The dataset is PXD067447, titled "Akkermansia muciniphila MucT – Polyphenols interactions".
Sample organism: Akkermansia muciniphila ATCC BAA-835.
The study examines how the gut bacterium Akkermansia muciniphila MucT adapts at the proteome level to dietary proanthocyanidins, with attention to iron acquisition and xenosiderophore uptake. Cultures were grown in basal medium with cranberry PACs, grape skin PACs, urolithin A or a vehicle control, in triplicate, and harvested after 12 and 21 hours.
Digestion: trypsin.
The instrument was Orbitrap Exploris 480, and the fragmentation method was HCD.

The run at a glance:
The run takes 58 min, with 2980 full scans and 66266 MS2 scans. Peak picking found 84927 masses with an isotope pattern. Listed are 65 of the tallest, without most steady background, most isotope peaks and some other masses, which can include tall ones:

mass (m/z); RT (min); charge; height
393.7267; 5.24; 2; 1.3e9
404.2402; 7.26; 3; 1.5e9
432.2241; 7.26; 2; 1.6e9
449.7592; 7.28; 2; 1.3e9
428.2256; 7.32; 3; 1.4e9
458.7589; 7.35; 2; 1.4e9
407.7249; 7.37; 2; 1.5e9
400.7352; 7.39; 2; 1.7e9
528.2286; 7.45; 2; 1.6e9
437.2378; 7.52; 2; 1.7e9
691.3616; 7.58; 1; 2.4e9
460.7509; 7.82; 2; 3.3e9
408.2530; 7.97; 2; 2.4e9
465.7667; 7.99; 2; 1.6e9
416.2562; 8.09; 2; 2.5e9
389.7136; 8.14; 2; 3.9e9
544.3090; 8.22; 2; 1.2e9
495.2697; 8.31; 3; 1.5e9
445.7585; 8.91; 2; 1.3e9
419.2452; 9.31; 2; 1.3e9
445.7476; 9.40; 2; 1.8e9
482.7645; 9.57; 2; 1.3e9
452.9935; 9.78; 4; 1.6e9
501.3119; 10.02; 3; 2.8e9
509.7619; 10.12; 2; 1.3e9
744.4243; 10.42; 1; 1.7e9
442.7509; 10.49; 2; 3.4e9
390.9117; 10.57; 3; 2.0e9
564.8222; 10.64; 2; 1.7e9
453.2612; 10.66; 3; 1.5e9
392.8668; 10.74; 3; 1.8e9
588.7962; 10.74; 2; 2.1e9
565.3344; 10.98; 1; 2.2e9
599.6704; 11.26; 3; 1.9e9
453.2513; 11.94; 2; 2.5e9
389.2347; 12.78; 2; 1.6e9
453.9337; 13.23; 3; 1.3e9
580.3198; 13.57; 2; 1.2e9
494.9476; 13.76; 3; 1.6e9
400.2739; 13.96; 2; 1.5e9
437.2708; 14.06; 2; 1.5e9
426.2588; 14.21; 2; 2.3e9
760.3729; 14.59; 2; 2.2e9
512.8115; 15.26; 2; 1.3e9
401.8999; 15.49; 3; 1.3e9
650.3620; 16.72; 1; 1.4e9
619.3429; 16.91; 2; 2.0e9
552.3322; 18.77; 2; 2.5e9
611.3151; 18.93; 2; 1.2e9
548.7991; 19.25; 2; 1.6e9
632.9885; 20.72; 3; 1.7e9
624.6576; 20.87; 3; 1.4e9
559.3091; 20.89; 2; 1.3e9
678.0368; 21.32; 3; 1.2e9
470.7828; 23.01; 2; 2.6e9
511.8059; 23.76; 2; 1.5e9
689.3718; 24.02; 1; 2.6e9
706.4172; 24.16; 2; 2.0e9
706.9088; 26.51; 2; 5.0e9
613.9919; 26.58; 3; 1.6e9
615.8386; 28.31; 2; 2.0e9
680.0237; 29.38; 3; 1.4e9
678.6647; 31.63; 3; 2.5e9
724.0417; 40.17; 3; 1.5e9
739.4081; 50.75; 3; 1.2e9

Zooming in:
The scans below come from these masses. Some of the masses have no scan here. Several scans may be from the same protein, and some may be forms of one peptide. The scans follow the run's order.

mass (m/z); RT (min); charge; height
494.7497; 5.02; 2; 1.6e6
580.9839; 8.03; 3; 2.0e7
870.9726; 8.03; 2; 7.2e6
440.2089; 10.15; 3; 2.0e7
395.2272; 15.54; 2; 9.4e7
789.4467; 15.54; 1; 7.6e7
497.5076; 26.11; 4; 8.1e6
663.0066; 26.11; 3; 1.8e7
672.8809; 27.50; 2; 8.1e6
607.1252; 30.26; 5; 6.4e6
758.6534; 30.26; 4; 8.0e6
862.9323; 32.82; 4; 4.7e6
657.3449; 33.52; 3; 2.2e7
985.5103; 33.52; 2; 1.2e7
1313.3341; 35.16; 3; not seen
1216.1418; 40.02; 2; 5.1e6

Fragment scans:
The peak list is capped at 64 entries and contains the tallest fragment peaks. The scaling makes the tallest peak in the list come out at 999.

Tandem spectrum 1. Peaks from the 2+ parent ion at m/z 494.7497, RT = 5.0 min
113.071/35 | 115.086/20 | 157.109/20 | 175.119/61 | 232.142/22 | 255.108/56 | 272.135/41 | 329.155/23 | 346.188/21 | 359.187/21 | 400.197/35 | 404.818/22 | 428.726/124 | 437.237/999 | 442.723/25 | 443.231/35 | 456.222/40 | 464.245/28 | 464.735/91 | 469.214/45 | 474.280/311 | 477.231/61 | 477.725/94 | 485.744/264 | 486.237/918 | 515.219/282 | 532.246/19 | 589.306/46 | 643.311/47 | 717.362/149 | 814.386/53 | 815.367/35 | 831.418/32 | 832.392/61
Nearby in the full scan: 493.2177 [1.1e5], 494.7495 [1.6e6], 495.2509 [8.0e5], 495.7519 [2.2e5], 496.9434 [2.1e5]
Proposed peptide: DRQDKNGR
Conf.: 99%
Source protein: Glycosyl hydrolase family 98 putative carbohydrate-binding module domain-containing protein (Amuc_0026, B2UL84)
Annotated peaks:
113.071/35 [unknown] | 115.086/20 [unknown] | 157.109/20 [y1-18] | 175.119/61 [y1] | 232.142/22 [y2] | 255.108/56 [b2-17] | 272.135/41 [b2] | 329.155/23 [y3-17] | 346.188/21 [y3] | 359.187/21 [y6^2] | 400.197/35 [b3] | 404.818/22 [unknown] | 428.726/124 [y7-17^2] | 437.237/999 [y7^2] | 442.723/25 [unknown] | 443.231/35 [unknown] | 456.222/40 [unknown] | 464.245/28 [unknown] | 464.735/91 [unknown] | 469.214/45 [unknown] | 474.280/311 [y4] | 477.231/61 [unknown] | 477.725/94 [unknown] | 485.744/264 [precursor-18^2] | 486.237/918 [precursor-17^2] | 515.219/282 [b4] | 532.246/19 [unknown] | 589.306/46 [y5] | 643.311/47 [b5] | 717.362/149 [y6] | 814.386/53 [b7] | 815.367/35 [unknown] | 831.418/32 [unknown] | 832.392/61 [unknown]

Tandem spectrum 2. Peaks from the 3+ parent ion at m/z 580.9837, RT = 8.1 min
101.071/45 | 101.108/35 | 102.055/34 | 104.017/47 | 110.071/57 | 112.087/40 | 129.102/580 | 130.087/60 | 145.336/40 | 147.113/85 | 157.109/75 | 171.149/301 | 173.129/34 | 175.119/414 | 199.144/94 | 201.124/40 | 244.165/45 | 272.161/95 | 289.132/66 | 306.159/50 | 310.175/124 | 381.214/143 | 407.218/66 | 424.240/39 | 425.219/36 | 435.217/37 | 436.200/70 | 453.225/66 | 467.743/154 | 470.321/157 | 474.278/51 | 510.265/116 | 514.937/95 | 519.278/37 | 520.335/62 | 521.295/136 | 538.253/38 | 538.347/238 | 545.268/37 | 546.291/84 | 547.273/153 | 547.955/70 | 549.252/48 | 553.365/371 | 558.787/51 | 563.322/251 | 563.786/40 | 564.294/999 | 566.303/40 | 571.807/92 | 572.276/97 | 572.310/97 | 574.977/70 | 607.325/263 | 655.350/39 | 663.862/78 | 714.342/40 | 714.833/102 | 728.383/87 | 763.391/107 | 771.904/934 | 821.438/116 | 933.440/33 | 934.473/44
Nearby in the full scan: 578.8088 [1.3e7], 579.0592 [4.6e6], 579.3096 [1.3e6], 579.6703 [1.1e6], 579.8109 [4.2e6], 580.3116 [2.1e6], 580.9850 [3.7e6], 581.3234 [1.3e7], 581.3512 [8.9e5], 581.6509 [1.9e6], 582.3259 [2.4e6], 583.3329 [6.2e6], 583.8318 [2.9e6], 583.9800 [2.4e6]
Proposed peptide: VVSELPKDRQDKNGR
Conf.: 99%
Source protein: Glycosyl hydrolase family 98 putative carbohydrate-binding module domain-containing protein (Amuc_0026, B2UL84)
Annotated peaks:
101.071/45 [Imm-Q] | 101.108/35 [Imm-K] | 102.055/34 [Imm-E] | 104.017/47 [unknown] | 110.071/57 [unknown] | 112.087/40 [Imm-R-17] | 129.102/580 [unknown] | 130.087/60 [unknown] | 145.336/40 [unknown] | 147.113/85 [unknown] | 157.109/75 [y1-18] | 171.149/301 [a2] | 173.129/34 [unknown] | 175.119/414 [y1] | 199.144/94 [b2] | 201.124/40 [unknown] | 244.165/45 [unknown] | 272.161/95 [unknown] | 289.132/66 [unknown] | 306.159/50 [unknown] | 310.175/124 [unknown] | 381.214/143 [unknown] | 407.218/66 [unknown] | 424.240/39 [unknown] | 425.219/36 [unknown] | 435.217/37 [unknown] | 436.200/70 [unknown] | 453.225/66 [unknown] | 467.743/154 [unknown] | 470.321/157 [unknown] | 474.278/51 [y4] | 510.265/116 [unknown] | 514.937/95 [y13^3] | 519.278/37 [unknown] | 520.335/62 [unknown] | 521.295/136 [unknown] | 538.253/38 [unknown] | 538.347/238 [unknown] | 545.268/37 [unknown] | 546.291/84 [unknown] | 547.273/153 [unknown] | 547.955/70 [unknown] | 549.252/48 [unknown] | 553.365/371 [unknown] | 558.787/51 [unknown] | 563.322/251 [unknown] | 563.786/40 [unknown] | 564.294/999 [unknown] | 566.303/40 [unknown] | 571.807/92 [unknown] | 572.276/97 [y5-17] | 572.310/97 [unknown] | 574.977/70 [precursor-18^3] | 607.325/263 [y10^2] | 655.350/39 [y11-17^2] | 663.862/78 [y11^2] | 714.342/40 [unknown] | 714.833/102 [unknown] | 728.383/87 [y12^2] | 763.391/107 [y13-17^2] | 771.904/934 [y13^2] | 821.438/116 [y14^2] | 933.440/33 [unknown] | 934.473/44 [unknown]

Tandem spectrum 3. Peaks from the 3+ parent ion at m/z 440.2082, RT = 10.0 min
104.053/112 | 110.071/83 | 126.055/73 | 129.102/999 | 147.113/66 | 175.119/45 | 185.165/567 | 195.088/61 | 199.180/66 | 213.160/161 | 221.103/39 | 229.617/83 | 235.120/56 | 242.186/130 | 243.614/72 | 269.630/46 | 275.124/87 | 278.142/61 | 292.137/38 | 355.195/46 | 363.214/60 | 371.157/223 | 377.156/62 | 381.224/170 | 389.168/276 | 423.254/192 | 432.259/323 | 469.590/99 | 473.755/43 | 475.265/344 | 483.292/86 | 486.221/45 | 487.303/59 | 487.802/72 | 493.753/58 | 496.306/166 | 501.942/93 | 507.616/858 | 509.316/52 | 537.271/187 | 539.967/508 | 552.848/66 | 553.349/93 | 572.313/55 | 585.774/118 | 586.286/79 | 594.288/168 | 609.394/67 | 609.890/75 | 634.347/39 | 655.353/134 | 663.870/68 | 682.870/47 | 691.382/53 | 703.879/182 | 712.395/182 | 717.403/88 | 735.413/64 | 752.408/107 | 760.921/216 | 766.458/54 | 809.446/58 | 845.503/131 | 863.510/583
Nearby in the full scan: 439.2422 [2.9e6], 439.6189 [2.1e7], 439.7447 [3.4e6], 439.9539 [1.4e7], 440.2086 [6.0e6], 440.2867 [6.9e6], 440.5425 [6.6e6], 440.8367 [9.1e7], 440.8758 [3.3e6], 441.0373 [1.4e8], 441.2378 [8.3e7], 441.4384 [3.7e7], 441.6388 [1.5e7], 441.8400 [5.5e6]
Proposed peptide: MNSGGCNIRNPR
Conf.: 90%
Source protein: Glycosyl hydrolase family 98 putative carbohydrate-binding module domain-containing protein (Amuc_0026, B2UL84)
Annotated peaks:
104.053/112 [Imm-M] | 110.071/83 [unknown] | 126.055/73 [unknown] | 129.102/999 [unknown] | 147.113/66 [unknown] | 175.119/45 [y1] | 185.165/567 [unknown] | 195.088/61 [unknown] | 199.180/66 [unknown] | 213.160/161 [unknown] | 221.103/39 [unknown] | 229.617/83 [unknown] | 235.120/56 [unknown] | 242.186/130 [unknown] | 243.614/72 [unknown] | 269.630/46 [unknown] | 275.124/87 [unknown] | 278.142/61 [unknown] | 292.137/38 [unknown] | 355.195/46 [unknown] | 363.214/60 [unknown] | 371.157/223 [unknown] | 377.156/62 [unknown] | 381.224/170 [unknown] | 389.168/276 [unknown] | 423.254/192 [unknown] | 432.259/323 [unknown] | 469.590/99 [unknown] | 473.755/43 [unknown] | 475.265/344 [unknown] | 483.292/86 [unknown] | 486.221/45 [unknown] | 487.303/59 [unknown] | 487.802/72 [unknown] | 493.753/58 [y9^2] | 496.306/166 [unknown] | 501.942/93 [unknown] | 507.616/858 [unknown] | 509.316/52 [unknown] | 537.271/187 [y10^2] | 539.967/508 [unknown] | 552.848/66 [unknown] | 553.349/93 [unknown] | 572.313/55 [unknown] | 585.774/118 [y11-17^2] | 586.286/79 [unknown] | 594.288/168 [y11^2] | 609.394/67 [unknown] | 609.890/75 [unknown] | 634.347/39 [unknown] | 655.353/134 [unknown] | 663.870/68 [unknown] | 682.870/47 [unknown] | 691.382/53 [unknown] | 703.879/182 [unknown] | 712.395/182 [unknown] | 717.403/88 [unknown] | 735.413/64 [unknown] | 752.408/107 [y6-17] | 760.921/216 [unknown] | 766.458/54 [unknown] | 809.446/58 [unknown] | 845.503/131 [unknown] | 863.510/583 [unknown]

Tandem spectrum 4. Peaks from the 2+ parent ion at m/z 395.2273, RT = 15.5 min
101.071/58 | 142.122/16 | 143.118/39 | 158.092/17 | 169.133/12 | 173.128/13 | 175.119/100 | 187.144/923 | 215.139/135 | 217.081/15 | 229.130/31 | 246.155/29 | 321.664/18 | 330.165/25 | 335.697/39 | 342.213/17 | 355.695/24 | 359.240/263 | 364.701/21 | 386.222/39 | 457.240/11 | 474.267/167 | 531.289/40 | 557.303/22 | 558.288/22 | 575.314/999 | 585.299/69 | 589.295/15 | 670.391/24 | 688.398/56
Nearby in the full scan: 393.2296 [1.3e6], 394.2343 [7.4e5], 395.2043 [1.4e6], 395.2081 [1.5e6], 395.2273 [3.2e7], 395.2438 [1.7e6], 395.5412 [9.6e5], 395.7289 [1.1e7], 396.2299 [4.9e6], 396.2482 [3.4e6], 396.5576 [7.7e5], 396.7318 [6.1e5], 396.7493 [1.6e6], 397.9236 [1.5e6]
Proposed peptide: TLTDIAR
Conf.: 99%
Source protein: Glycosyl hydrolase family 98 putative carbohydrate-binding module domain-containing protein (Amuc_0026, B2UL84)
Annotated peaks:
101.071/58 [unknown] | 142.122/16 [unknown] | 143.118/39 [unknown] | 158.092/17 [y1-17] | 169.133/12 [unknown] | 173.128/13 [unknown] | 175.119/100 [y1] | 187.144/923 [a2] | 215.139/135 [b2] | 217.081/15 [internal-TD] | 229.130/31 [y2-17] | 246.155/29 [y2] | 321.664/18 [unknown] | 330.165/25 [internal-LTD] | 335.697/39 [y6-18^2] | 342.213/17 [y3-17] | 355.695/24 [unknown] | 359.240/263 [y3] | 364.701/21 [unknown] | 386.222/39 [precursor-18^2] | 457.240/11 [y4-17] | 474.267/167 [y4] | 531.289/40 [unknown] | 557.303/22 [y5-18] | 558.288/22 [y5-17] | 575.314/999 [y5] | 585.299/69 [unknown] | 589.295/15 [unknown] | 670.391/24 [y6-18] | 688.398/56 [y6]

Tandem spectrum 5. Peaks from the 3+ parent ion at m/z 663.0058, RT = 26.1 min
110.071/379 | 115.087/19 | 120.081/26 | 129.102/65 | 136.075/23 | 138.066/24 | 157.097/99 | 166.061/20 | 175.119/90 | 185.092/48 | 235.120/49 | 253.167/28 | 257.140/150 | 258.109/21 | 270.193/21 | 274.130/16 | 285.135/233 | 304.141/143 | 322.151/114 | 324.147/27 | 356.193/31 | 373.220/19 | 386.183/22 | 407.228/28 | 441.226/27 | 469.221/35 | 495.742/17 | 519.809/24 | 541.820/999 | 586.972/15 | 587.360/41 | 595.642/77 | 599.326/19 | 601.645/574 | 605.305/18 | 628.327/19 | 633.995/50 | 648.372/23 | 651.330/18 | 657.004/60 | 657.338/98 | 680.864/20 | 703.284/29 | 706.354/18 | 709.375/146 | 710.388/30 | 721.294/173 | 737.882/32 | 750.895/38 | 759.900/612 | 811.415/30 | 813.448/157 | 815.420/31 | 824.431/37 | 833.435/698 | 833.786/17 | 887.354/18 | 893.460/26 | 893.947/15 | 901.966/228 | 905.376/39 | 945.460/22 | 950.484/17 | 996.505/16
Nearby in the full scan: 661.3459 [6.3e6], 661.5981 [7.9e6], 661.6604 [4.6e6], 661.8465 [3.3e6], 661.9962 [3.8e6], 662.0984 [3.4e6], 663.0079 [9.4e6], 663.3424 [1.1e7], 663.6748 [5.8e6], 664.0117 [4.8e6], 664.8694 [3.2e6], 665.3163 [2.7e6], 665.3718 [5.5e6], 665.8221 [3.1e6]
Proposed peptide: SPHFTGYDLRPELTPTR
Conf.: 99%
Source protein: Glycosyl hydrolase family 98 putative carbohydrate-binding module domain-containing protein (Amuc_0026, B2UL84)
Annotated peaks:
110.071/379 [Imm-H] | 115.087/19 [unknown] | 120.081/26 [Imm-F] | 129.102/65 [unknown] | 136.075/23 [Imm-Y] | 138.066/24 [unknown] | 157.097/99 [a2] | 166.061/20 [unknown] | 175.119/90 [y1] | 185.092/48 [b2] | 235.120/49 [internal-PH] | 253.167/28 [unknown] | 257.140/150 [internal-HF-28] | 258.109/21 [unknown] | 270.193/21 [internal-LR] | 274.130/16 [unknown] | 285.135/233 [internal-HF] | 304.141/143 [b3-18] | 322.151/114 [b3] | 324.147/27 [unknown] | 356.193/31 [y3-17] | 373.220/19 [y3] | 386.183/22 [internal-HFT] | 407.228/28 [y7^2] | 441.226/27 [a4] | 469.221/35 [b4] | 495.742/17 [unknown] | 519.809/24 [unknown] | 541.820/999 [y9^2] | 586.972/15 [unknown] | 587.360/41 [unknown] | 595.642/77 [unknown] | 599.326/19 [unknown] | 601.645/574 [y15^3] | 605.305/18 [unknown] | 628.327/19 [unknown] | 633.995/50 [y16^3] | 648.372/23 [unknown] | 651.330/18 [unknown] | 657.004/60 [precursor-18^3] | 657.338/98 [precursor-17^3] | 680.864/20 [y11^2] | 703.284/29 [unknown] | 706.354/18 [unknown] | 709.375/146 [y12^2] | 710.388/30 [unknown] | 721.294/173 [unknown] | 737.882/32 [unknown] | 750.895/38 [y13-18^2] | 759.900/612 [y13^2] | 811.415/30 [unknown] | 813.448/157 [y7] | 815.420/31 [unknown] | 824.431/37 [y14-18^2] | 833.435/698 [y14^2] | 833.786/17 [unknown] | 887.354/18 [unknown] | 893.460/26 [unknown] | 893.947/15 [unknown] | 901.966/228 [y15^2] | 905.376/39 [b8] | 945.460/22 [unknown] | 950.484/17 [y16^2] | 996.505/16 [unknown]

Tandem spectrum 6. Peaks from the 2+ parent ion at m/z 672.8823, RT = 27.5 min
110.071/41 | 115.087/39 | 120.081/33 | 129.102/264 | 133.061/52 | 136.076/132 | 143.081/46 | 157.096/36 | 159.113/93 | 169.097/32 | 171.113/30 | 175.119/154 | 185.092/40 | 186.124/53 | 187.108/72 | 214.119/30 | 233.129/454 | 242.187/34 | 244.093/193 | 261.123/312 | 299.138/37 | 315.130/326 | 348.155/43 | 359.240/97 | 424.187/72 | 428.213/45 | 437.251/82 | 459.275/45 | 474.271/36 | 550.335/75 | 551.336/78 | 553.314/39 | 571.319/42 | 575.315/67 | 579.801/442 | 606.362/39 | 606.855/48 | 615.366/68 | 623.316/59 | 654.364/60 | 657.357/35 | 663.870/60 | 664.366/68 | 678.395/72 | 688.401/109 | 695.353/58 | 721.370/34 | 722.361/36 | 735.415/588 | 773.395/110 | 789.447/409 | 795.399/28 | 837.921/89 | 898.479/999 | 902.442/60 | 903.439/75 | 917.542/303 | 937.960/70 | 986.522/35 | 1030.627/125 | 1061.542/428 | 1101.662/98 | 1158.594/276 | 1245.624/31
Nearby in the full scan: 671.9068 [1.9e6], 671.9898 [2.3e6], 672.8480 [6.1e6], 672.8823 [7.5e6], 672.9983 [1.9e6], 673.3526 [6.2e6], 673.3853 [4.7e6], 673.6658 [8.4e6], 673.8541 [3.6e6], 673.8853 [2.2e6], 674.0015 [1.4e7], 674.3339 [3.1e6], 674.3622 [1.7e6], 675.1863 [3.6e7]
Relative to scan 4, this peptide measures about 555.31 Da heavier. The peaks in common include that scan's y1, y3, y4, y5 and y6.
Proposed peptide: DQALKTLTDIAR
Conf.: 99%
Source protein: Glycosyl hydrolase family 98 putative carbohydrate-binding module domain-containing protein (Amuc_0026, B2UL84)
Annotated peaks:
110.071/41 [unknown] | 115.087/39 [unknown] | 120.081/33 [unknown] | 129.102/264 [unknown] | 133.061/52 [unknown] | 136.076/132 [unknown] | 143.081/46 [unknown] | 157.096/36 [unknown] | 159.113/93 [unknown] | 169.097/32 [unknown] | 171.113/30 [unknown] | 175.119/154 [y1] | 185.092/40 [unknown] | 186.124/53 [unknown] | 187.108/72 [unknown] | 214.119/30 [unknown] | 233.129/454 [unknown] | 242.187/34 [unknown] | 244.093/193 [b2] | 261.123/312 [unknown] | 299.138/37 [unknown] | 315.130/326 [b3] | 348.155/43 [unknown] | 359.240/97 [y3] | 424.187/72 [unknown] | 428.213/45 [b4] | 437.251/82 [unknown] | 459.275/45 [y8^2] | 474.271/36 [y4] | 550.335/75 [unknown] | 551.336/78 [y10^2] | 553.314/39 [unknown] | 571.319/42 [unknown] | 575.315/67 [y5] | 579.801/442 [unknown] | 606.362/39 [y11-18^2] | 606.855/48 [y11-17^2] | 615.366/68 [y11^2] | 623.316/59 [unknown] | 654.364/60 [unknown] | 657.357/35 [b6] | 663.870/60 [precursor-18^2] | 664.366/68 [precursor-17^2] | 678.395/72 [unknown] | 688.401/109 [y6] | 695.353/58 [unknown] | 721.370/34 [unknown] | 722.361/36 [unknown] | 735.415/588 [unknown] | 773.395/110 [unknown] | 789.447/409 [y7] | 795.399/28 [unknown] | 837.921/89 [unknown] | 898.479/999 [unknown] | 902.442/60 [unknown] | 903.439/75 [unknown] | 917.542/303 [y8] | 937.960/70 [unknown] | 986.522/35 [b9] | 1030.627/125 [y9] | 1061.542/428 [unknown] | 1101.662/98 [y10] | 1158.594/276 [unknown] | 1245.624/31 [unknown]
Likely also present: VSPYYGQIYVR [z=2] - 187.108 (b2), 437.251 (y3), 550.335 (y4), 678.395 (y5), 735.415 (y6), 898.479 (y7), 1061.542 (y8), 1158.594 (y9), 1245.624 (y10)

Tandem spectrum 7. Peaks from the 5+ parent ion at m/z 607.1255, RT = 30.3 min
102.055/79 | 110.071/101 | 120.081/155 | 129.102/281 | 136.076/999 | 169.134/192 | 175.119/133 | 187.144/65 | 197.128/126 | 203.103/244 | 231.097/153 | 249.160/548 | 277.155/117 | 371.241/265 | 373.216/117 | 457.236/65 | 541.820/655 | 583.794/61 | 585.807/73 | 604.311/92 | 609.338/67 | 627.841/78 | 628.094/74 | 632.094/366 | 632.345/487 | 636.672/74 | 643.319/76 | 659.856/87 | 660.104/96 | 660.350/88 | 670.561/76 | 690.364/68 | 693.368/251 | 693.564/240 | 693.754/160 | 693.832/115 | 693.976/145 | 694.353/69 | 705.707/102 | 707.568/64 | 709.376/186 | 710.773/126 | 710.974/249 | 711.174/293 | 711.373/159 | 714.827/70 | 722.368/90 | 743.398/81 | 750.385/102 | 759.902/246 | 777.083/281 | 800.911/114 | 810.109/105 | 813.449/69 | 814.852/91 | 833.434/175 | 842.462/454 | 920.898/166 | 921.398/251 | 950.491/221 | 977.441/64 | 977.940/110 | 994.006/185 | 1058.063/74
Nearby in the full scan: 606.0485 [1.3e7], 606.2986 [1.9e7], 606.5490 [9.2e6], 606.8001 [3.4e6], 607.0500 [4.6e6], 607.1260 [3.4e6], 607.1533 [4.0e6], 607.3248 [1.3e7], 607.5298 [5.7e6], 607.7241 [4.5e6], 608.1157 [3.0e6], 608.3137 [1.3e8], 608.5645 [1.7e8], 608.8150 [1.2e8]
Relative to scan 5, this peptide measures about 1044.60 Da heavier. Recurring here: scan 5's y1, y3, y7, y9^2, y12^2, y13^2, y14^2 and y16^2.
Proposed peptide: YLTEPVTLKSPHFTGYDLRPELTPTR
Conf.: 99%
Source protein: Glycosyl hydrolase family 98 putative carbohydrate-binding module domain-containing protein (Amuc_0026, B2UL84)
Annotated peaks:
102.055/79 [Imm-E] | 110.071/101 [Imm-H] | 120.081/155 [Imm-F] | 129.102/281 [unknown] | 136.076/999 [Imm-Y] | 169.134/192 [internal-PV-28] | 175.119/133 [y1] | 187.144/65 [unknown] | 197.128/126 [internal-PV] | 203.103/244 [internal-TE-28] | 231.097/153 [internal-TE] | 249.160/548 [a2] | 277.155/117 [b2] | 371.241/265 [unknown] | 373.216/117 [y3] | 457.236/65 [unknown] | 541.820/655 [y9^2] | 583.794/61 [unknown] | 585.807/73 [unknown] | 604.311/92 [unknown] | 609.338/67 [unknown] | 627.841/78 [unknown] | 628.094/74 [unknown] | 632.094/366 [unknown] | 632.345/487 [unknown] | 636.672/74 [unknown] | 643.319/76 [unknown] | 659.856/87 [unknown] | 660.104/96 [unknown] | 660.350/88 [unknown] | 670.561/76 [unknown] | 690.364/68 [unknown] | 693.368/251 [unknown] | 693.564/240 [unknown] | 693.754/160 [unknown] | 693.832/115 [unknown] | 693.976/145 [unknown] | 694.353/69 [unknown] | 705.707/102 [y18^3] | 707.568/64 [unknown] | 709.376/186 [y12^2] | 710.773/126 [unknown] | 710.974/249 [unknown] | 711.174/293 [unknown] | 711.373/159 [unknown] | 714.827/70 [unknown] | 722.368/90 [unknown] | 743.398/81 [y19^3] | 750.385/102 [unknown] | 759.902/246 [y13^2] | 777.083/281 [y20^3] | 800.911/114 [unknown] | 810.109/105 [y21^3] | 813.449/69 [y7] | 814.852/91 [unknown] | 833.434/175 [y14^2] | 842.462/454 [y22^3] | 920.898/166 [unknown] | 921.398/251 [unknown] | 950.491/221 [y16^2] | 977.441/64 [unknown] | 977.940/110 [unknown] | 994.006/185 [y17^2] | 1058.063/74 [y18^2]

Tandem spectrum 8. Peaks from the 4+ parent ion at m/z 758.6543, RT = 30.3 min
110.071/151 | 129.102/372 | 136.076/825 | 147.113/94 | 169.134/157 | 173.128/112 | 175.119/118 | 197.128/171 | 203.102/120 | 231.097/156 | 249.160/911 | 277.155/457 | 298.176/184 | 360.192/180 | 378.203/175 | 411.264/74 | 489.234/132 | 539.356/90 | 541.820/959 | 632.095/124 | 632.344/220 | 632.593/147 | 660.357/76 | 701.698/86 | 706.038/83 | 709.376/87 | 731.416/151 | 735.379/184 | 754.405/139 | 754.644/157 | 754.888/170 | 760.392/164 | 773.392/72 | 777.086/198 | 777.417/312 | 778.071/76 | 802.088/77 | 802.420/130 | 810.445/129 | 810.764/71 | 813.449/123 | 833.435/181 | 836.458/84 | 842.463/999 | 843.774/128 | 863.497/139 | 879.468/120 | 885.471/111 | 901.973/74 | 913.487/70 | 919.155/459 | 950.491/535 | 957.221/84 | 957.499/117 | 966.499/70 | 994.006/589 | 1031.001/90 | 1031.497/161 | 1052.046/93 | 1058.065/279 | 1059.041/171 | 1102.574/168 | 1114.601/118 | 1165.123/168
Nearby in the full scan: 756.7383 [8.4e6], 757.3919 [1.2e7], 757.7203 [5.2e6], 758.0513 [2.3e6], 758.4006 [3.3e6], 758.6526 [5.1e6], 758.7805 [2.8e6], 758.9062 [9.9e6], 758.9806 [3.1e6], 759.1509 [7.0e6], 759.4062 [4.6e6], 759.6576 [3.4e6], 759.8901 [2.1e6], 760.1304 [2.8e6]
The same neutral mass as scan 7, in a different charge state and at about the same time. Recurring here: that scan's y9^2, y12^2, y14^2, y16^2, y17^2, y18^2, y20^3 and y22^3.
Proposed peptide: YLTEPVTLKSPHFTGYDLRPELTPTR
Conf.: 99%
Source protein: Glycosyl hydrolase family 98 putative carbohydrate-binding module domain-containing protein (Amuc_0026, B2UL84)
Annotated peaks:
110.071/151 [Imm-H] | 129.102/372 [unknown] | 136.076/825 [Imm-Y] | 147.113/94 [unknown] | 169.134/157 [internal-PV-28] | 173.128/112 [unknown] | 175.119/118 [y1] | 197.128/171 [internal-PV] | 203.102/120 [internal-TE-28] | 231.097/156 [internal-TE] | 249.160/911 [a2] | 277.155/457 [b2] | 298.176/184 [internal-PVT] | 360.192/180 [b3-18] | 378.203/175 [b3] | 411.264/74 [internal-PVTL] | 489.234/132 [b4-18] | 539.356/90 [internal-PVTLK] | 541.820/959 [y9^2] | 632.095/124 [unknown] | 632.344/220 [unknown] | 632.593/147 [unknown] | 660.357/76 [unknown] | 701.698/86 [unknown] | 706.038/83 [unknown] | 709.376/87 [y12^2] | 731.416/151 [unknown] | 735.379/184 [unknown] | 754.405/139 [precursor-17^4] | 754.644/157 [unknown] | 754.888/170 [unknown] | 760.392/164 [unknown] | 773.392/72 [unknown] | 777.086/198 [y20^3] | 777.417/312 [y20^3 iso1] | 778.071/76 [unknown] | 802.088/77 [unknown] | 802.420/130 [unknown] | 810.445/129 [unknown] | 810.764/71 [unknown] | 813.449/123 [y7] | 833.435/181 [y14^2] | 836.458/84 [unknown] | 842.463/999 [y22^3] | 843.774/128 [unknown] | 863.497/139 [unknown] | 879.468/120 [unknown] | 885.471/111 [y23^3] | 901.973/74 [y15^2] | 913.487/70 [unknown] | 919.155/459 [y24^3] | 950.491/535 [y16^2] | 957.221/84 [unknown] | 957.499/117 [unknown] | 966.499/70 [unknown] | 994.006/589 [y17^2] | 1031.001/90 [unknown] | 1031.497/161 [unknown] | 1052.046/93 [unknown] | 1058.065/279 [y18^2] | 1059.041/171 [unknown] | 1102.574/168 [unknown] | 1114.601/118 [y19^2] | 1165.123/168 [y20^2]

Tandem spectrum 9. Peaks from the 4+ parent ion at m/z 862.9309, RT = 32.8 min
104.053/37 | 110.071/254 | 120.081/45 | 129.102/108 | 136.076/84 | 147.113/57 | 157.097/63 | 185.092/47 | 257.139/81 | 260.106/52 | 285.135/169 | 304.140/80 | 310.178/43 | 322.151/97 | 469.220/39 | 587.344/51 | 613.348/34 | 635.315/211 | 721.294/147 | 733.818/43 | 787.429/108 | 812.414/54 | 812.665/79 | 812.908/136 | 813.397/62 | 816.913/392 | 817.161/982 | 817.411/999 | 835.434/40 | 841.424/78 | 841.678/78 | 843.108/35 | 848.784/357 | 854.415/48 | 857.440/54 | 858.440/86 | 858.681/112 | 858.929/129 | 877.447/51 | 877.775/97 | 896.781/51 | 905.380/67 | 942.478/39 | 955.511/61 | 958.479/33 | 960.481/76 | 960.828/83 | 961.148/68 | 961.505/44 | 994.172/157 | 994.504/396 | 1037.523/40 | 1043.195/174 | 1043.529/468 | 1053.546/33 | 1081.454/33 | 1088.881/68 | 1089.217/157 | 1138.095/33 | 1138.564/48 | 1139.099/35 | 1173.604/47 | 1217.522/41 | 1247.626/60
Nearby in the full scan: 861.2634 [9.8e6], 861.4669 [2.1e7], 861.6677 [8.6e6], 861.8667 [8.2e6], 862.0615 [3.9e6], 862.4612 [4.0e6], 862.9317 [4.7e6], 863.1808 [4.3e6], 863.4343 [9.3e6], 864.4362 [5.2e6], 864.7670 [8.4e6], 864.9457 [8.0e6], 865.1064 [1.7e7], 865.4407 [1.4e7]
Relative to scan 5, the neutral mass is about 1461.70 Da heavier. The peaks in common include that scan's b2, b3, b4 and b8. Moved by the same mass, divided by the ion's charge: scan 5's y7^2 to 1138.095 (y21^2 here), y15^3 to 1088.881 (y29^3 here).
Proposed peptide: SPHFTGYDLRPELTPTRVNVSSMLDGPGNYK
Conf.: 90%
Source protein: Glycosyl hydrolase family 98 putative carbohydrate-binding module domain-containing protein (Amuc_0026, B2UL84)
Annotated peaks:
104.053/37 [Imm-M] | 110.071/254 [Imm-H] | 120.081/45 [Imm-F] | 129.102/108 [y1-18] | 136.076/84 [Imm-Y] | 147.113/57 [y1] | 157.097/63 [a2] | 185.092/47 [b2] | 257.139/81 [unknown] | 260.106/52 [unknown] | 285.135/169 [unknown] | 304.140/80 [b3-18] | 310.178/43 [y2] | 322.151/97 [b3] | 469.220/39 [b4] | 587.344/51 [unknown] | 613.348/34 [unknown] | 635.315/211 [y6] | 721.294/147 [unknown] | 733.818/43 [unknown] | 787.429/108 [unknown] | 812.414/54 [unknown] | 812.665/79 [unknown] | 812.908/136 [unknown] | 813.397/62 [unknown] | 816.913/392 [y29^4] | 817.161/982 [y29^4 iso1] | 817.411/999 [y29^4 iso2] | 835.434/40 [unknown] | 841.424/78 [unknown] | 841.678/78 [unknown] | 843.108/35 [unknown] | 848.784/357 [y23^3] | 854.415/48 [unknown] | 857.440/54 [unknown] | 858.440/86 [precursor-18^4] | 858.681/112 [precursor-17^4] | 858.929/129 [precursor-17^4 iso1] | 877.447/51 [unknown] | 877.775/97 [unknown] | 896.781/51 [unknown] | 905.380/67 [b8] | 942.478/39 [unknown] | 955.511/61 [unknown] | 958.479/33 [unknown] | 960.481/76 [y26^3] | 960.828/83 [unknown] | 961.148/68 [unknown] | 961.505/44 [unknown] | 994.172/157 [y27^3] | 994.504/396 [y27^3 iso1] | 1037.523/40 [unknown] | 1043.195/174 [y28^3] | 1043.529/468 [y28^3 iso1] | 1053.546/33 [unknown] | 1081.454/33 [unknown] | 1088.881/68 [y29^3] | 1089.217/157 [y29^3 iso1] | 1138.095/33 [y21^2] | 1138.564/48 [unknown] | 1139.099/35 [unknown] | 1173.604/47 [unknown] | 1217.522/41 [unknown] | 1247.626/60 [unknown]

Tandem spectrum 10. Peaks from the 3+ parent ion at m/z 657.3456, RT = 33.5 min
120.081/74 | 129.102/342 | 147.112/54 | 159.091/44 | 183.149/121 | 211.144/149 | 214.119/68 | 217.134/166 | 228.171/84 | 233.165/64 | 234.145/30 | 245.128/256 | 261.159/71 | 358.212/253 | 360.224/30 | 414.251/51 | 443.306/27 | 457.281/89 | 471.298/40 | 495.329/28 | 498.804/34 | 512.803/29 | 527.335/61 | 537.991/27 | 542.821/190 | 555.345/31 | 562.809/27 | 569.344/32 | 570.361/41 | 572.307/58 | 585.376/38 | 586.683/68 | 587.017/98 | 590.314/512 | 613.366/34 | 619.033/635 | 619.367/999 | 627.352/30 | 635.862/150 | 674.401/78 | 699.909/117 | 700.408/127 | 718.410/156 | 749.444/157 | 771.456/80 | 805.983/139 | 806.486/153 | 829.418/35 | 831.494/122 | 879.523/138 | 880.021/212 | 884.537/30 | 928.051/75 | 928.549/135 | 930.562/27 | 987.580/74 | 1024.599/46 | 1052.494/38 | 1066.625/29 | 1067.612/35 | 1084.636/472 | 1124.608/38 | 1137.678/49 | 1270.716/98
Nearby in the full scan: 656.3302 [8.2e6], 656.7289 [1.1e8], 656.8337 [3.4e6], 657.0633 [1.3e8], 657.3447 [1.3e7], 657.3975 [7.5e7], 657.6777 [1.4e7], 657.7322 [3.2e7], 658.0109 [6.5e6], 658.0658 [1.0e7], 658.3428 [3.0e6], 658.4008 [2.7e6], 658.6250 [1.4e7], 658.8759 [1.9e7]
Proposed peptide: VNVSSMLDGPGNYKITFK
Conf.: 60%
Alternative assignments: something unlisted, 40%
Source protein: Glycosyl hydrolase family 98 putative carbohydrate-binding module domain-containing protein (Amuc_0026, B2UL84), if the peptide is right
Annotated peaks:
120.081/74 [Imm-F] | 129.102/342 [y1-18] | 147.112/54 [y1] | 159.091/44 [unknown] | 183.149/121 [unknown] | 211.144/149 [unknown] | 214.119/68 [b2] | 217.134/166 [unknown] | 228.171/84 [unknown] | 233.165/64 [unknown] | 234.145/30 [unknown] | 245.128/256 [unknown] | 261.159/71 [unknown] | 358.212/253 [unknown] | 360.224/30 [unknown] | 414.251/51 [unknown] | 443.306/27 [unknown] | 457.281/89 [unknown] | 471.298/40 [unknown] | 495.329/28 [unknown] | 498.804/34 [unknown] | 512.803/29 [unknown] | 527.335/61 [unknown] | 537.991/27 [unknown] | 542.821/190 [unknown] | 555.345/31 [unknown] | 562.809/27 [y10^2] | 569.344/32 [unknown] | 570.361/41 [unknown] | 572.307/58 [unknown] | 585.376/38 [unknown] | 586.683/68 [unknown] | 587.017/98 [unknown] | 590.314/512 [unknown] | 613.366/34 [unknown] | 619.033/635 [unknown] | 619.367/999 [unknown] | 627.352/30 [unknown] | 635.862/150 [unknown] | 674.401/78 [unknown] | 699.909/117 [unknown] | 700.408/127 [unknown] | 718.410/156 [unknown] | 749.444/157 [unknown] | 771.456/80 [unknown] | 805.983/139 [unknown] | 806.486/153 [unknown] | 829.418/35 [y15^2] | 831.494/122 [unknown] | 879.523/138 [unknown] | 880.021/212 [unknown] | 884.537/30 [unknown] | 928.051/75 [unknown] | 928.549/135 [unknown] | 930.562/27 [unknown] | 987.580/74 [unknown] | 1024.599/46 [unknown] | 1052.494/38 [unknown] | 1066.625/29 [unknown] | 1067.612/35 [unknown] | 1084.636/472 [unknown] | 1124.608/38 [y10] | 1137.678/49 [unknown] | 1270.716/98 [unknown]
Likely also present: IPFIVKWPGVIKPGTTSK [z=3] - 211.144 (b2), 234.145 (y2), 358.212 (b3), 471.298 (b4), 590.314 (y6), 718.410 (y7), 831.494 (y8), 884.537 (b7), 930.562 (y9), 987.580 (y10), 1084.636 (y11), 1137.678 (b10), 1270.716 (y12)

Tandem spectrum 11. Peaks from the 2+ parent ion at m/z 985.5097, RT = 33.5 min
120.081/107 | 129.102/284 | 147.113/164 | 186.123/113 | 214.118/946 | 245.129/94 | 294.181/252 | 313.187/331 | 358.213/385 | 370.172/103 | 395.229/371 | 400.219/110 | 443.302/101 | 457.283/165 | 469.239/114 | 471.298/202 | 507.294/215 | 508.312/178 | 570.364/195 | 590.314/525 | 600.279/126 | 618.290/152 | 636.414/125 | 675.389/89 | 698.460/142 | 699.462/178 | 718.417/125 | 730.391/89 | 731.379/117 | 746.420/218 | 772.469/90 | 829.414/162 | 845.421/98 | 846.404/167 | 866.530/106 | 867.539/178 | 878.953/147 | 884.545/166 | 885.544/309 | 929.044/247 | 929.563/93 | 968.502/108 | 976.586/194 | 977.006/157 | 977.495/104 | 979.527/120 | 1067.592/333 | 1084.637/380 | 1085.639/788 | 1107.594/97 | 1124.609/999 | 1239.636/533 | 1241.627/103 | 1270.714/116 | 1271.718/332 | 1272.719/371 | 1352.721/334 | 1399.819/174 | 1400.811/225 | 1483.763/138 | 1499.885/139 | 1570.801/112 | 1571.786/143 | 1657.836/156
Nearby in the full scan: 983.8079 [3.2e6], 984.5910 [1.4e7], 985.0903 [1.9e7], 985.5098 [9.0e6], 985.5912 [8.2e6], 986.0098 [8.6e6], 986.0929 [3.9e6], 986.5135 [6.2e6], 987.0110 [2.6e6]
Proposed peptide: VNVSSMLDGPGNYKITFK
Conf.: 99%
Source protein: Glycosyl hydrolase family 98 putative carbohydrate-binding module domain-containing protein (Amuc_0026, B2UL84)
Annotated peaks:
120.081/107 [Imm-F] | 129.102/284 [y1-18] | 147.113/164 [y1] | 186.123/113 [a2] | 214.118/946 [b2] | 245.129/94 [unknown] | 294.181/252 [y2] | 313.187/331 [b3] | 358.213/385 [unknown] | 370.172/103 [unknown] | 395.229/371 [y3] | 400.219/110 [b4] | 443.302/101 [unknown] | 457.283/165 [unknown] | 469.239/114 [b5-18] | 471.298/202 [unknown] | 507.294/215 [unknown] | 508.312/178 [y4] | 570.364/195 [unknown] | 590.314/525 [unknown] | 600.279/126 [b6-18] | 618.290/152 [b6] | 636.414/125 [y5] | 675.389/89 [unknown] | 698.460/142 [unknown] | 699.462/178 [unknown] | 718.417/125 [unknown] | 730.391/89 [unknown] | 731.379/117 [b7] | 746.420/218 [unknown] | 772.469/90 [unknown] | 829.414/162 [y15^2] | 845.421/98 [unknown] | 846.404/167 [b8] | 866.530/106 [unknown] | 867.539/178 [unknown] | 878.953/147 [y16^2] | 884.545/166 [unknown] | 885.544/309 [unknown] | 929.044/247 [unknown] | 929.563/93 [unknown] | 968.502/108 [unknown] | 976.586/194 [unknown] | 977.006/157 [unknown] | 977.495/104 [unknown] | 979.527/120 [unknown] | 1067.592/333 [y9] | 1084.637/380 [unknown] | 1085.639/788 [unknown] | 1107.594/97 [unknown] | 1124.609/999 [y10] | 1239.636/533 [y11] | 1241.627/103 [unknown] | 1270.714/116 [unknown] | 1271.718/332 [unknown] | 1272.719/371 [unknown] | 1352.721/334 [y12] | 1399.819/174 [unknown] | 1400.811/225 [unknown] | 1483.763/138 [y13] | 1499.885/139 [unknown] | 1570.801/112 [y14] | 1571.786/143 [unknown] | 1657.836/156 [y15]
Likely also present: IPFIVKWPGVIKPGTTSK [z=2] - 358.213 (b3), 471.298 (b4), 570.364 (b5), 590.314 (y6), 698.460 (b6), 884.545 (b7), 1084.637 (y11), 1270.714 (y12)

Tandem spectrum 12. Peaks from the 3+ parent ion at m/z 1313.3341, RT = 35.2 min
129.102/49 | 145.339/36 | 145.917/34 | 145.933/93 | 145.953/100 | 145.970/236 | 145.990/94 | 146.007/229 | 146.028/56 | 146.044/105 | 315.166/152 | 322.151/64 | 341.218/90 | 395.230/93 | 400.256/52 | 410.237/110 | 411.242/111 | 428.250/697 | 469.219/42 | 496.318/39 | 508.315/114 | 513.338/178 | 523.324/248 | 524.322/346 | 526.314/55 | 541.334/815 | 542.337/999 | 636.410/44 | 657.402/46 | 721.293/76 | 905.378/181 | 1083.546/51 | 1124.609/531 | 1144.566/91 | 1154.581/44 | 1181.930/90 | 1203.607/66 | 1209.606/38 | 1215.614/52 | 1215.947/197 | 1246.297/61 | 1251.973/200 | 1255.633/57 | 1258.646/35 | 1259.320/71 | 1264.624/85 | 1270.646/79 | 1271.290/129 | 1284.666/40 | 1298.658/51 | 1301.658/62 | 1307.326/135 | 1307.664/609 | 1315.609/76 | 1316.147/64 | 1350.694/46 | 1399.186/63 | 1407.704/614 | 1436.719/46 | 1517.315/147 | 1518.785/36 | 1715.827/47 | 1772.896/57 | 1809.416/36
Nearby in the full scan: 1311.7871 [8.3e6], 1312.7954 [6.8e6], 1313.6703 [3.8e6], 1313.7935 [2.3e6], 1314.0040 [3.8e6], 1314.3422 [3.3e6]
Against scan 9, the neutral mass is about 489.29 Da heavier. Recurring here: scan 9's b3, b4 and b8. Moved by the same mass, divided by the ion's charge: scan 9's y1 to 636.410 (y5 here), y6 to 1124.609 (y10 here), y29^3 to 1251.973 (y33^3 here).
Proposed peptide: SPHFTGYDLRPELTPTRVNVSSMLDGPGNYKITFK
Conf.: 60%
Alternative assignments: something unlisted, 40%
Source protein: Glycosyl hydrolase family 98 putative carbohydrate-binding module domain-containing protein (Amuc_0026, B2UL84), if the peptide is right
Annotated peaks:
129.102/49 [y1-18] | 145.339/36 [unknown] | 145.917/34 [unknown] | 145.933/93 [unknown] | 145.953/100 [unknown] | 145.970/236 [unknown] | 145.990/94 [unknown] | 146.007/229 [unknown] | 146.028/56 [unknown] | 146.044/105 [unknown] | 315.166/152 [unknown] | 322.151/64 [b3] | 341.218/90 [unknown] | 395.230/93 [y3] | 400.256/52 [unknown] | 410.237/110 [unknown] | 411.242/111 [unknown] | 428.250/697 [unknown] | 469.219/42 [b4] | 496.318/39 [unknown] | 508.315/114 [y4] | 513.338/178 [unknown] | 523.324/248 [unknown] | 524.322/346 [unknown] | 526.314/55 [unknown] | 541.334/815 [unknown] | 542.337/999 [unknown] | 636.410/44 [y5] | 657.402/46 [unknown] | 721.293/76 [unknown] | 905.378/181 [b8] | 1083.546/51 [unknown] | 1124.609/531 [y10] | 1144.566/91 [unknown] | 1154.581/44 [unknown] | 1181.930/90 [unknown] | 1203.607/66 [unknown] | 1209.606/38 [unknown] | 1215.614/52 [unknown] | 1215.947/197 [unknown] | 1246.297/61 [unknown] | 1251.973/200 [y33^3] | 1255.633/57 [unknown] | 1258.646/35 [unknown] | 1259.320/71 [unknown] | 1264.624/85 [unknown] | 1270.646/79 [unknown] | 1271.290/129 [unknown] | 1284.666/40 [unknown] | 1298.658/51 [unknown] | 1301.658/62 [unknown] | 1307.326/135 [precursor-18^3] | 1307.664/609 [precursor-17^3] | 1315.609/76 [unknown] | 1316.147/64 [unknown] | 1350.694/46 [unknown] | 1399.186/63 [b25-17^2] | 1407.704/614 [b25^2] | 1436.719/46 [unknown] | 1517.315/147 [y27^2] | 1518.785/36 [unknown] | 1715.827/47 [unknown] | 1772.896/57 [unknown] | 1809.416/36 [unknown]

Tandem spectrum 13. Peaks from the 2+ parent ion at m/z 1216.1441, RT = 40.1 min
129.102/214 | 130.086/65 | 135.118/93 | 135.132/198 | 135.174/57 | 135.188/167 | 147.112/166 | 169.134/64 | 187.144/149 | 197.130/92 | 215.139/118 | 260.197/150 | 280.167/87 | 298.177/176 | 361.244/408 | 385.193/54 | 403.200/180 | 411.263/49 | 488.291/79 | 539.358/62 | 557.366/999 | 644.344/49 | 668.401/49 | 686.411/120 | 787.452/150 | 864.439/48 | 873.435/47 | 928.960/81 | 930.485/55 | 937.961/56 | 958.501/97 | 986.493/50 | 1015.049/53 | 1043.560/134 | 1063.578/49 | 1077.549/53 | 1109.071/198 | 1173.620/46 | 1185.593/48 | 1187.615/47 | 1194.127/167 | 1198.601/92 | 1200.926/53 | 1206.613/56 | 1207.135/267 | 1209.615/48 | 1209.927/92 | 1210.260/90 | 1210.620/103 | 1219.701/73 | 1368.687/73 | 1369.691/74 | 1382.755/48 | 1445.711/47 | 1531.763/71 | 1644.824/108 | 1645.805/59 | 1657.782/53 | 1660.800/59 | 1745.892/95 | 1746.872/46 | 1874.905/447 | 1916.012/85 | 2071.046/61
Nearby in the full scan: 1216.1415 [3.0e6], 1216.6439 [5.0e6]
Proposed peptide: TLMGIGAQNYYRYLTEPVTLK
Conf.: 99%
Source protein: Glycosyl hydrolase family 98 putative carbohydrate-binding module domain-containing protein (Amuc_0026, B2UL84)
Annotated peaks:
129.102/214 [y1-18] | 130.086/65 [y1-17] | 135.118/93 [unknown] | 135.132/198 [unknown] | 135.174/57 [unknown] | 135.188/167 [unknown] | 147.112/166 [y1] | 169.134/64 [unknown] | 187.144/149 [a2] | 197.130/92 [b2-18] | 215.139/118 [b2] | 260.197/150 [y2] | 280.167/87 [internal-PVT-18] | 298.177/176 [internal-PVT] | 361.244/408 [y3] | 385.193/54 [b4-18] | 403.200/180 [b4] | 411.263/49 [internal-PVTL] | 488.291/79 [unknown] | 539.358/62 [y5-18] | 557.366/999 [y5] | 644.344/49 [b7] | 668.401/49 [y6-18] | 686.411/120 [y6] | 787.452/150 [y7] | 864.439/48 [b15-18^2] | 873.435/47 [b15^2] | 928.960/81 [b16-18^2] | 930.485/55 [unknown] | 937.961/56 [b16^2] | 958.501/97 [y16^2] | 986.493/50 [b17^2] | 1015.049/53 [y17^2] | 1043.560/134 [y18^2] | 1063.578/49 [unknown] | 1077.549/53 [b19-18^2] | 1109.071/198 [y19^2] | 1173.620/46 [unknown] | 1185.593/48 [unknown] | 1187.615/47 [unknown] | 1194.127/167 [unknown] | 1198.601/92 [unknown] | 1200.926/53 [unknown] | 1206.613/56 [unknown] | 1207.135/267 [precursor-18^2] | 1209.615/48 [unknown] | 1209.927/92 [unknown] | 1210.260/90 [unknown] | 1210.620/103 [unknown] | 1219.701/73 [y10] | 1368.687/73 [b12] | 1369.691/74 [b12 iso1] | 1382.755/48 [y11] | 1445.711/47 [unknown] | 1531.763/71 [b13] | 1644.824/108 [b14] | 1645.805/59 [unknown] | 1657.782/53 [unknown] | 1660.800/59 [unknown] | 1745.892/95 [b15] | 1746.872/46 [unknown] | 1874.905/447 [b16] | 1916.012/85 [y16] | 2071.046/61 [b18]

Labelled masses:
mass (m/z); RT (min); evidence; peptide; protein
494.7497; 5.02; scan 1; DRQDKNGR; Glycosyl hydrolase family 98 putative carbohydrate-binding module domain-containing protein (B2UL84)
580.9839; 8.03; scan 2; VVSELPKDRQDKNGR; Glycosyl hydrolase family 98 putative carbohydrate-binding module domain-containing protein (B2UL84)
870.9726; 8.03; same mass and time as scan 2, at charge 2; VVSELPKDRQDKNGR; Glycosyl hydrolase family 98 putative carbohydrate-binding module domain-containing protein (B2UL84)
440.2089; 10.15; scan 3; MNSGGCNIRNPR; Glycosyl hydrolase family 98 putative carbohydrate-binding module domain-containing protein (B2UL84)
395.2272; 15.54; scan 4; TLTDIAR; Glycosyl hydrolase family 98 putative carbohydrate-binding module domain-containing protein (B2UL84)
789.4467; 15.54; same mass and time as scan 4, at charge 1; TLTDIAR; Glycosyl hydrolase family 98 putative carbohydrate-binding module domain-containing protein (B2UL84)
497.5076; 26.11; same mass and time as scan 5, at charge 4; SPHFTGYDLRPELTPTR; Glycosyl hydrolase family 98 putative carbohydrate-binding module domain-containing protein (B2UL84)
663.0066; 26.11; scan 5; SPHFTGYDLRPELTPTR; Glycosyl hydrolase family 98 putative carbohydrate-binding module domain-containing protein (B2UL84)
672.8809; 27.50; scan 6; DQALKTLTDIAR; Glycosyl hydrolase family 98 putative carbohydrate-binding module domain-containing protein (B2UL84)
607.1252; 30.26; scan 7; YLTEPVTLKSPHFTGYDLRPELTPTR; Glycosyl hydrolase family 98 putative carbohydrate-binding module domain-containing protein (B2UL84)
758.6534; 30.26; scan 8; YLTEPVTLKSPHFTGYDLRPELTPTR; Glycosyl hydrolase family 98 putative carbohydrate-binding module domain-containing protein (B2UL84)
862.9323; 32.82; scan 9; SPHFTGYDLRPELTPTRVNVSSMLDGPGNYK; Glycosyl hydrolase family 98 putative carbohydrate-binding module domain-containing protein (B2UL84)
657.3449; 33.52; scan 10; VNVSSMLDGPGNYKITFK (uncertain); Glycosyl hydrolase family 98 putative carbohydrate-binding module domain-containing protein (B2UL84), if the peptide is right
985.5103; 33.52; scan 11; VNVSSMLDGPGNYKITFK; Glycosyl hydrolase family 98 putative carbohydrate-binding module domain-containing protein (B2UL84)
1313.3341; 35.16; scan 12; SPHFTGYDLRPELTPTRVNVSSMLDGPGNYKITFK (uncertain); Glycosyl hydrolase family 98 putative carbohydrate-binding module domain-containing protein (B2UL84), if the peptide is right
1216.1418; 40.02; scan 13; TLMGIGAQNYYRYLTEPVTLK; Glycosyl hydrolase family 98 putative carbohydrate-binding module domain-containing protein (B2UL84)

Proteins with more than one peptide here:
- Scans 1, 2, 3, 4, 5, 6, 7, 8, 9, 11 and 13: 10 peptides of Glycosyl hydrolase family 98 putative carbohydrate-binding module domain-containing protein (Amuc_0026, B2UL84). These scans cover residues 265-276, 281-348 and 355-369 of its 405 residues. Scans 10 and 12 may belong here too.